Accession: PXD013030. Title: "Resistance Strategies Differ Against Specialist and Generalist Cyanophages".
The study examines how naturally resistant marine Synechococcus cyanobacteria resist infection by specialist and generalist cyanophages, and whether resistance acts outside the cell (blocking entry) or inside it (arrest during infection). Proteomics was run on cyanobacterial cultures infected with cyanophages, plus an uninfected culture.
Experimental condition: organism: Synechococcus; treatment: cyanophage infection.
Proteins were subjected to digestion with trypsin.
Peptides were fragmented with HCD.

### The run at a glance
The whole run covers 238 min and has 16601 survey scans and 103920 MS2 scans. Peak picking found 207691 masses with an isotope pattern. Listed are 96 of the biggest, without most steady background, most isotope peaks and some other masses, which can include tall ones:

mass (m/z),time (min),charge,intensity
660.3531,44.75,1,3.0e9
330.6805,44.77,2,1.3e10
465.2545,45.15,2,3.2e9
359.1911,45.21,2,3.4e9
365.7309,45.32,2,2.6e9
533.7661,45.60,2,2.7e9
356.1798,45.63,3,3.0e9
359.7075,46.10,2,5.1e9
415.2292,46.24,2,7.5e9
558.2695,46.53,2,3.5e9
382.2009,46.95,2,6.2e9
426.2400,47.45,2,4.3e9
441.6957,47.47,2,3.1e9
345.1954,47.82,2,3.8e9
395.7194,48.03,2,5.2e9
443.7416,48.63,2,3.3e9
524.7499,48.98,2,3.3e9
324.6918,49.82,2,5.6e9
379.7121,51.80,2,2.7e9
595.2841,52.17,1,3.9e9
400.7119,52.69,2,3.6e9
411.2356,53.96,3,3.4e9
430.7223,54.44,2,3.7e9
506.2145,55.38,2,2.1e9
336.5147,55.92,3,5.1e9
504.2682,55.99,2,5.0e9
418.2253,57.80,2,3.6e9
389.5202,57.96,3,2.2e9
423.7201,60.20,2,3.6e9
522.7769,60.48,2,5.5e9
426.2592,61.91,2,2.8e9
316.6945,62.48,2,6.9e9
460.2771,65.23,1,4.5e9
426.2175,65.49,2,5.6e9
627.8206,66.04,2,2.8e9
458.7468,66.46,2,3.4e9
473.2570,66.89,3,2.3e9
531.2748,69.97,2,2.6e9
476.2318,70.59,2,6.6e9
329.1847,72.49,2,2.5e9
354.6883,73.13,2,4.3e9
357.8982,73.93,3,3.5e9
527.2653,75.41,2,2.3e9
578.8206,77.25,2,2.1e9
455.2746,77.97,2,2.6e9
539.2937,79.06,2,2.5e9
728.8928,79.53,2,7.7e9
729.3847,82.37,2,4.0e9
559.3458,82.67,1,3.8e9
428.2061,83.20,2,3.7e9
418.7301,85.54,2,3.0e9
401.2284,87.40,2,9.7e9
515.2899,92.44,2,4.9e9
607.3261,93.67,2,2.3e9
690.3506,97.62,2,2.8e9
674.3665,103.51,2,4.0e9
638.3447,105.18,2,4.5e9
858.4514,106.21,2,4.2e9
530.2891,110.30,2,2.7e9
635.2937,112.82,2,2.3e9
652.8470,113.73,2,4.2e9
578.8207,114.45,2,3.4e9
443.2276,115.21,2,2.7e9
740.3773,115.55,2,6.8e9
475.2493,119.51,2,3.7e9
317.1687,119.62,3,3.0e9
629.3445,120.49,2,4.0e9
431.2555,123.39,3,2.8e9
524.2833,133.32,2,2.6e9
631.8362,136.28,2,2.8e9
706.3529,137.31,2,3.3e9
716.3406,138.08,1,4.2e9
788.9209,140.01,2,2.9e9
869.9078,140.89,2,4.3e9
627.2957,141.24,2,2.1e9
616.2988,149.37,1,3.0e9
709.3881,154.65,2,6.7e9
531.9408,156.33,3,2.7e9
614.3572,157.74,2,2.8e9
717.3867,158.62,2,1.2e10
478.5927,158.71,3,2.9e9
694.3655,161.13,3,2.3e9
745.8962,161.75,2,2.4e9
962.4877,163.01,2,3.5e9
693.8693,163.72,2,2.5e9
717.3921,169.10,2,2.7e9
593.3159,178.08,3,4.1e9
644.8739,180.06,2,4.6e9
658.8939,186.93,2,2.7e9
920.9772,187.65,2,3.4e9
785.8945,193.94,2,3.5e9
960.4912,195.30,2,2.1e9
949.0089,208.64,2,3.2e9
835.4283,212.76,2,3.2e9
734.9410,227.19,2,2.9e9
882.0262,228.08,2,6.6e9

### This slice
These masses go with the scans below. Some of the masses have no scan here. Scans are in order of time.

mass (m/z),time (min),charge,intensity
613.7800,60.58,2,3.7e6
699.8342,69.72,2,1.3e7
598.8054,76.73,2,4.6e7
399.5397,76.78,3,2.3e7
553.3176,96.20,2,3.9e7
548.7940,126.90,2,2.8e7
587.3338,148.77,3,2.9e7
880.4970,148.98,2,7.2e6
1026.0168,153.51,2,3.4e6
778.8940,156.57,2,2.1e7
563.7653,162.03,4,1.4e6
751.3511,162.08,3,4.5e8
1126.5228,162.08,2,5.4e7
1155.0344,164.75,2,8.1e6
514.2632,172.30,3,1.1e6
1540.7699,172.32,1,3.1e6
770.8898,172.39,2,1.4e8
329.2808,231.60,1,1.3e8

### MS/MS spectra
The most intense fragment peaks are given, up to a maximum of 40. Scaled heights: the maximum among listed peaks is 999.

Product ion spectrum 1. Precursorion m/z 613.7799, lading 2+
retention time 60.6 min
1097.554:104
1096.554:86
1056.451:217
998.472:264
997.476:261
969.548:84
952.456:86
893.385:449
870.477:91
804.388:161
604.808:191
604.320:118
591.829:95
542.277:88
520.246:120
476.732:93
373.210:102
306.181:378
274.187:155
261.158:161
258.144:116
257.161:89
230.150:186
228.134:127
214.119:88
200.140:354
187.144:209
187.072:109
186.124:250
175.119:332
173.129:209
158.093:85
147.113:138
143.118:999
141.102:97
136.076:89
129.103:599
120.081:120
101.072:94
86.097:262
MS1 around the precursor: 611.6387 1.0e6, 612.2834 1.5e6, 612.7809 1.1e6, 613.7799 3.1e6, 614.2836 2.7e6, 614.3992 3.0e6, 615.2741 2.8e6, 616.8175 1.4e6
Assigned peaks:
147.113	y_1+ +K
261.158	y_2+ +N
893.385	y_8+
1056.451	y_9+ +Y
129.103	y_1-H2O+
143.118	a_1+
306.181	a_2+
86.097	immonium L/I
136.076	immonium Y
Possible identities:
1. (cam)-IYSESDDVNK: uncertain

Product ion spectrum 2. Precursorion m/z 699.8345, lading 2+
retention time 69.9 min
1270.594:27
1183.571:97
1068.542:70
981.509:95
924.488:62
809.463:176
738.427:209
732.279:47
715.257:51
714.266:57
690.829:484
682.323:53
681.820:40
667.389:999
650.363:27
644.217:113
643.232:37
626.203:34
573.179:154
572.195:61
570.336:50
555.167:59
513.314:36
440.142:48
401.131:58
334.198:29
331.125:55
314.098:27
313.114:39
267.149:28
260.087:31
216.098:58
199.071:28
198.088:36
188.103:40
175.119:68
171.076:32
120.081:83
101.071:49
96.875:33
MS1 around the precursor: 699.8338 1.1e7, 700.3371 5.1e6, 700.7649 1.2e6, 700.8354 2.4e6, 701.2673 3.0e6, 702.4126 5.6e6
Assigned peaks:
175.119	y_1+ +R
513.314	y_4+ +PLQ
570.336	y_5+ +G
667.389	y_6+ +P
738.427	y_7+ +A
809.463	y_8+ +A
924.488	y_9+ +D
981.509	y_10+ +G
1068.542	y_11+ +S
1183.571	y_12+ +D
1270.594	y_13+ +S
216.098	b_2+ +QS
331.125	b_3+ +D
732.279	b_8+
650.363	y_6-NH3+
198.088	b_2-H2O+
199.071	b_2-NH3+
313.114	b_3-H2O+
314.098	b_3-NH3+
401.131	b_4-NH3+
572.195	b_6-H2O+
573.179	b_6-NH3+
643.232	b_7-H2O+
644.217	b_7-NH3+
714.266	b_8-H2O+
715.257	b_8-NH3+
101.071	a_1+
188.103	a_2+
690.829	p-H2O++
260.087	int DSG
Possible identities:
1. QSDSGDAAPGPLQR: secure

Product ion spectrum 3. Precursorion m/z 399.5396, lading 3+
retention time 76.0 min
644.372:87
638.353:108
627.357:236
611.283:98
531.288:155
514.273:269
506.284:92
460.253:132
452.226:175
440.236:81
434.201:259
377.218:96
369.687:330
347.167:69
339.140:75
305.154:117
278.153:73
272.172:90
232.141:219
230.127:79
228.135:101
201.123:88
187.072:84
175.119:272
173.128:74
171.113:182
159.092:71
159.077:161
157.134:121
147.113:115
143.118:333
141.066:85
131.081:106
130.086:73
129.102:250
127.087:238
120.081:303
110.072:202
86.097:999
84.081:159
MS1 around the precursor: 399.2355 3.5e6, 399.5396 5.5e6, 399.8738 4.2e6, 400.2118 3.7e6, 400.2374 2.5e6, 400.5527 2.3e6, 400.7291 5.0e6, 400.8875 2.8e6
Assigned peaks:
175.119	y_1+ +R
232.141	y_2+ +G
347.167	y_3+ +N(deam)
434.201	y_4+ +S
339.140	b_3+ +HNS
452.226	b_4+ +I
86.097	immonium L/I
110.072	immonium H
Possible identities:
1. HNSIPTLSN(deam)GR: secure

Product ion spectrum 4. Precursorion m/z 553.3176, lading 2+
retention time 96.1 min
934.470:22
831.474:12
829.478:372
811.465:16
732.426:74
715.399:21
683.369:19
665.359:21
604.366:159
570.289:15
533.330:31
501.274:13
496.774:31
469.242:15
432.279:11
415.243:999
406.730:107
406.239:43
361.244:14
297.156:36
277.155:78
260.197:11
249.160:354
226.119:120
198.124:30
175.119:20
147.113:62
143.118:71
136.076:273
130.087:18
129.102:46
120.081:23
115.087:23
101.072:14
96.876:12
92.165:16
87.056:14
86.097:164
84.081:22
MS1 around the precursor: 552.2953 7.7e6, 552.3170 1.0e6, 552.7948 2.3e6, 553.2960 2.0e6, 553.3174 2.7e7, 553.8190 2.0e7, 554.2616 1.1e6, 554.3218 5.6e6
Assigned peaks:
147.113	y_1+ +K
260.197	y_2+ +L
361.244	y_3+ +T
432.279	y_4+ +A
533.330	y_5+ +T
604.366	y_6+ +A
732.426	y_7+ +Q
829.478	y_8+ +P
415.243	y_8++
496.774	y_9++ +Y
277.155	b_2+ +LY
129.102	y_1-H2O+
130.087	y_1-NH3+
715.399	y_7-NH3+
811.465	y_8-H2O+
406.239	y_8-H2O++
406.730	y_8-NH3++
249.160	a_2+
198.124	int PQ-CO
226.119	int PQ
297.156	int PQA
469.242	int PQATA
570.289	int PQATAT
84.081	immonium K-NH3
86.097	immonium L/I
101.072	immonium Q
136.076	immonium Y
Possible identities:
1. LYPQATATLK: secure

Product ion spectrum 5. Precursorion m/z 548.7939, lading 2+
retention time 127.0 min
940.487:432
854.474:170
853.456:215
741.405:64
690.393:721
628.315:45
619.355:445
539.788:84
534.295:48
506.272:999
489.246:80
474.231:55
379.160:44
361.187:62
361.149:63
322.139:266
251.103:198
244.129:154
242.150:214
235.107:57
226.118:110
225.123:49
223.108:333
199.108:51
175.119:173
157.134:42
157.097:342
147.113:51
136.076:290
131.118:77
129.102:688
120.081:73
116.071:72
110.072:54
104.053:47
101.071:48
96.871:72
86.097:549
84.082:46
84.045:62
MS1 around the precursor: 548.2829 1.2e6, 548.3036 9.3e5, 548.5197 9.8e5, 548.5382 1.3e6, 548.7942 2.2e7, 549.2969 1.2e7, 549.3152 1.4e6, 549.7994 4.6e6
Assigned peaks:
175.119	y_1+ +R
506.272	y_4+ +PAY
619.355	y_5+ +L
690.393	y_6+ +A
853.456	y_7+ +Y
940.487	y_8+ +S
157.097	b_2+ +GV
244.129	b_3+ +S
489.246	y_4-NH3+
226.118	b_3-H2O+
129.102	a_2+
539.788	p-H2O++
223.108	int SY-CO
235.107	int YA
251.103	int SY
322.139	int SYA
86.097	immonium L/I
136.076	immonium Y
Possible identities:
1. GVSYALPAYR: secure

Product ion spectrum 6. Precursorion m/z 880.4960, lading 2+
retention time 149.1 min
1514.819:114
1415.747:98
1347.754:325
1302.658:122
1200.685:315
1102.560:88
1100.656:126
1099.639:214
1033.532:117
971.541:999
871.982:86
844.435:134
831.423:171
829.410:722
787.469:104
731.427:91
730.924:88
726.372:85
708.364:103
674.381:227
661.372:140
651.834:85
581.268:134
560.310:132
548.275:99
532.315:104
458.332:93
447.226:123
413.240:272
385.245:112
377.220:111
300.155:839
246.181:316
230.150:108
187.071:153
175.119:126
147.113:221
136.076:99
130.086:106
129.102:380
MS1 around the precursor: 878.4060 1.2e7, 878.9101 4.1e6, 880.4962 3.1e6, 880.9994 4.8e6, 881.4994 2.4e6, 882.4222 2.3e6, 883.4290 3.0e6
Assigned peaks:
147.113	y_1+ +K
246.181	y_2+ +V
458.332	y_4+ +LV
971.541	y_9+
1099.639	y_10+ +K
1200.685	y_11+ +T
1347.754	y_12+ +F
674.381	y_12++
730.924	y_13++ +I
787.469	y_14++ +L
187.071	b_2+ +GE
300.155	b_3+ +L
413.240	b_4+ +I
560.310	b_5+ +F
1302.658	b_12+
651.834	b_12++
1415.747	b_13+ +L
1514.819	b_14+ +V
129.102	y_1-H2O+
130.086	y_1-NH3+
385.245	a_4+
532.315	a_5+
871.982	p-NH3++
230.150	int TK
377.220	int FTK
731.427	y_13++ M+1
Possible identities:
1. GELIFTKPETGELVVK: secure

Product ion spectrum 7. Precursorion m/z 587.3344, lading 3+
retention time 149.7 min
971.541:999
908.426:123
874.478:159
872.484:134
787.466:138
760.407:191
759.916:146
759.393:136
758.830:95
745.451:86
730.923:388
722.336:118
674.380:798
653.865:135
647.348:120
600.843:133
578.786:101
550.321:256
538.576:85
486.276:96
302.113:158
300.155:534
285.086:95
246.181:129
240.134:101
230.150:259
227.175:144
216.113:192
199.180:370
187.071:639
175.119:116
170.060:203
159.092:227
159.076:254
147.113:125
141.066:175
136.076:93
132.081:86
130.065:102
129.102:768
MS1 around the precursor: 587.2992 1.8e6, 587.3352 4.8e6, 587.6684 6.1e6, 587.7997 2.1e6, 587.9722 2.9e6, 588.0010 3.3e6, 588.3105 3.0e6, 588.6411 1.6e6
The same neutral mass as scan 6, in a different charge state. Shared peaks include that scan's b_2+, b_3+, y_1+, y_2+, y_9+, y_12++, y_13++ and y_14++.
Assigned peaks:
147.113	y_1+ +K
246.181	y_2+ +V
745.451	y_7+
971.541	y_9+ +PE
486.276	y_9++
550.321	y_10++ +K
600.843	y_11++ +T
674.380	y_12++ +F
730.923	y_13++ +I
787.466	y_14++ +L
187.071	b_2+ +GE
300.155	b_3+ +L
129.102	y_1-H2O+
159.076	a_2+
199.180	int LI-CO
227.175	int LI
230.150	int TK
Possible identities:
1. GELIFTKPETGELVVK: secure

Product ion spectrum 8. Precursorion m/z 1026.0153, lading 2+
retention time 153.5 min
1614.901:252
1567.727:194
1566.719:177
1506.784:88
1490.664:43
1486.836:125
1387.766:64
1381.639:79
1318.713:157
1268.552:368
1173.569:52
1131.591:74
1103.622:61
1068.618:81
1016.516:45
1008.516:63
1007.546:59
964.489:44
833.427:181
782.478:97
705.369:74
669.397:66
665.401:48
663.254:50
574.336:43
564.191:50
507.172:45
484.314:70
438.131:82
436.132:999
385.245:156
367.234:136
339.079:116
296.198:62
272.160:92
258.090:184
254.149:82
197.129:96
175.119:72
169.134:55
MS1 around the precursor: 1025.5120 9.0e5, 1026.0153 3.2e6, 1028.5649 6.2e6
Assigned peaks:
339.079	y_2+ +C(cam)C(cam)
436.132	y_3+ +P
507.172	y_4+ +A
564.191	y_5+ +G
663.254	y_6+ +V
1268.552	y_12+
1381.639	y_13+ +L
1566.719	y_15+ +GQ
272.160	b_3+ +AVT
385.245	b_4+ +L
484.314	b_5+ +V
669.397	b_7+ +GQ
782.478	b_8+ +L
1387.766	b_14+
1486.836	b_15+ +V
1614.901	b_17+ +GA
254.149	b_3-H2O+
367.234	b_4-H2O+
1016.516	p-H2O++
258.090	int PC(cam)
1567.727	y_15+ M+1
Possible identities:
1. AVTLVGQLPGQHSVVGAPC(cam)C(cam) with an M+1 precursor: secure

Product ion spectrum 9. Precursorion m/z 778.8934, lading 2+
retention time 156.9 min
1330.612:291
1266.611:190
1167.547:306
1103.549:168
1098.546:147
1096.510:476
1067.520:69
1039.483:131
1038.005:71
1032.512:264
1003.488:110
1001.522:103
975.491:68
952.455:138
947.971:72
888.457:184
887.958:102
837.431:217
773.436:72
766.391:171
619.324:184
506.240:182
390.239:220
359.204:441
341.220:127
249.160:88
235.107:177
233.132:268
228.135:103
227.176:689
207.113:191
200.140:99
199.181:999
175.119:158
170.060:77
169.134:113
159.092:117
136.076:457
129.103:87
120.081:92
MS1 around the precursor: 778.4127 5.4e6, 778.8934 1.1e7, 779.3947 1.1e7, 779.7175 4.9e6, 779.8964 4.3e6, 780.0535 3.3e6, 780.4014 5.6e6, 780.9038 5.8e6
Assigned peaks:
175.119	y_1+ +R
359.204	y_3+ +PS
506.240	y_4+ +M(ox)
619.324	y_5+ +L
766.391	y_6+ +F
837.431	y_7+ +A
952.455	y_8+ +D
1039.483	y_9+ +S
1096.510	y_10+ +G
1167.547	y_11+ +A
1330.612	y_12+ +Y
227.176	b_2+ +LI
390.239	b_3+ +Y
773.436	y_7-CH4SO+
888.457	y_8-CH4SO+
975.491	y_9-CH4SO+
1032.512	y_10-CH4SO+
1103.549	y_11-CH4SO+
1266.611	y_12-CH4SO+
199.181	a_2+
207.113	int YA-CO
235.107	int YA
120.081	immonium F
136.076	immonium Y
Possible identities:
1. LIYAGSDAFLM(ox)PSR: secure

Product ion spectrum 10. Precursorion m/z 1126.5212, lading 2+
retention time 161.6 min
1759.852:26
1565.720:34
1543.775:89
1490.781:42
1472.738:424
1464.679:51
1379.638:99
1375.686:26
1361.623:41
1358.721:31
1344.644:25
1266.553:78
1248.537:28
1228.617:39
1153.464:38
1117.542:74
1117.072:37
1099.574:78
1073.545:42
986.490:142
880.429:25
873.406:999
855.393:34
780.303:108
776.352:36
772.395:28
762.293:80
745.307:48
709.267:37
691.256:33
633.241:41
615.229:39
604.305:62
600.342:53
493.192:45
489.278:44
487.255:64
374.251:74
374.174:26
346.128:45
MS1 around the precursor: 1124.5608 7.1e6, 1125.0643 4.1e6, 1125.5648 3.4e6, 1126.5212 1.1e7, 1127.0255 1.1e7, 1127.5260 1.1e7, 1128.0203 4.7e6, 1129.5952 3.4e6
Assigned peaks:
374.251	y_3+ +ARK
489.278	y_4+ +D
604.305	y_5+ +D
776.352	y_7+ +GD
873.406	y_8+ +P
986.490	y_9+ +I
1099.574	y_10+ +L
1228.617	y_11+ +E
1375.686	y_12+ +F
1472.738	y_13+ +P
1543.775	y_14+ +A
772.395	y_14++
1759.852	y_16+ +SE
880.429	y_16++
493.192	b_4+
709.267	b_6+ +SE
780.303	b_7+ +A
1153.464	b_10+ +PFE
1266.553	b_11+ +L
1379.638	b_12+ +I
855.393	y_8-H2O+
691.256	b_6-H2O+
762.293	b_7-H2O+
1248.537	b_11-H2O+
1361.623	b_12-H2O+
374.174	int PFE
487.255	int PFEL
600.342	int PFELI
Possible identities:
1. FSEESEAPFELIPGDDDARK: secure

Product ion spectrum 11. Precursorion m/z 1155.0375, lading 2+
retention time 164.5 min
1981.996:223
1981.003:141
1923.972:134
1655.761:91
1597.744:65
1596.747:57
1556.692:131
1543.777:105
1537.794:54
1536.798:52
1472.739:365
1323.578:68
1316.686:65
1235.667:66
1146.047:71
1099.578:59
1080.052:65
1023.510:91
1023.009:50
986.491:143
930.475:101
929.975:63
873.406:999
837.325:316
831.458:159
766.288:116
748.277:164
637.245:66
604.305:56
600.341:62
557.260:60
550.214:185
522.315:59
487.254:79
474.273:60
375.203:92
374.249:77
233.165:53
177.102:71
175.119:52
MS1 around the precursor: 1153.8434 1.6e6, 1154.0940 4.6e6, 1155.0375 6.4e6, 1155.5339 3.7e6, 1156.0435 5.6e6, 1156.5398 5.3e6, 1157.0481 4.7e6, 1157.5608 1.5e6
Assigned peaks:
374.249	y_3+ +ARK
604.305	y_5+ +DD
873.406	y_8+ +PGD
986.491	y_9+ +I
1099.578	y_10+ +L
1472.739	y_13+ +PFE
1543.777	y_14+ +A
550.214	b_4+
637.245	b_5+ +S
766.288	b_6+ +E
837.325	b_7+ +A
1323.578	b_11+
748.277	b_6-H2O+
177.102	a_1+
487.254	int PFEL
600.341	int PFELI
Possible identities:
1. (cam)-FSEESEAPFELIPGDDDARK: outside chance

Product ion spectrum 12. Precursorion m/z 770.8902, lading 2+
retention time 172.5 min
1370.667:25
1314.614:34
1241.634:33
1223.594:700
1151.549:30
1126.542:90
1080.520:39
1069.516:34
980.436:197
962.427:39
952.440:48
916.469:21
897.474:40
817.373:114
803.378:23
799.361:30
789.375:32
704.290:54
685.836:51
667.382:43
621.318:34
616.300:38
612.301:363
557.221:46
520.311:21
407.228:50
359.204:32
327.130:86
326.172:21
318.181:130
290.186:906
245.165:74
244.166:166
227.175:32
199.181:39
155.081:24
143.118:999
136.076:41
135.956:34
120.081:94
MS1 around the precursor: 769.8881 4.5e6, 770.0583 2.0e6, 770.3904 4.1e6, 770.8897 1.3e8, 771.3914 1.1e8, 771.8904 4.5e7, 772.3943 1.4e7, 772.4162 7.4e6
Compared with scan 9, the neutral mass is about 16.01 Da lighter. Shared peaks include that scan's b_2+ and y_3+. Shifted by that mass: scan 9's y_10+ to 1080.520, y_11+ to 1151.549, y_12+ to 1314.614.
Assigned peaks:
359.204	y_3+ +PSR
1080.520	y_10+
1151.549	y_11+ +A
1314.614	y_12+ +Y
227.175	b_2+ +LI
199.181	a_2+
120.081	immonium F
136.076	immonium Y
Possible identities:
1. LIYAGSDAFLMPSR: probable

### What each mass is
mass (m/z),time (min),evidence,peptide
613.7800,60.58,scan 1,(cam)-IYSESDDVNK (only a guess)
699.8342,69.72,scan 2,QSDSGDAAPGPLQR
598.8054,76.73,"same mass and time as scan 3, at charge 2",HNSIPTLSN(deam)GR
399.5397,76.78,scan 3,HNSIPTLSN(deam)GR
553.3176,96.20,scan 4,LYPQATATLK
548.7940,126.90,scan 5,GVSYALPAYR
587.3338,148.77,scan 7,GELIFTKPETGELVVK
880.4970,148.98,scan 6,GELIFTKPETGELVVK
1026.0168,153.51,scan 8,AVTLVGQLPGQHSVVGAPC(cam)C(cam) with an M+1 precursor
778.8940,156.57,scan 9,LIYAGSDAFLM(ox)PSR
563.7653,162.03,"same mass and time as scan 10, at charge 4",FSEESEAPFELIPGDDDARK
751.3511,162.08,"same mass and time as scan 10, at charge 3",FSEESEAPFELIPGDDDARK
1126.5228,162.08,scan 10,FSEESEAPFELIPGDDDARK
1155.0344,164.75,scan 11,(cam)-FSEESEAPFELIPGDDDARK (only a guess)
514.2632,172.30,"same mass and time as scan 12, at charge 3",LIYAGSDAFLMPSR
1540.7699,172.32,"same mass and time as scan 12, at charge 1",LIYAGSDAFLMPSR
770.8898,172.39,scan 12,LIYAGSDAFLMPSR
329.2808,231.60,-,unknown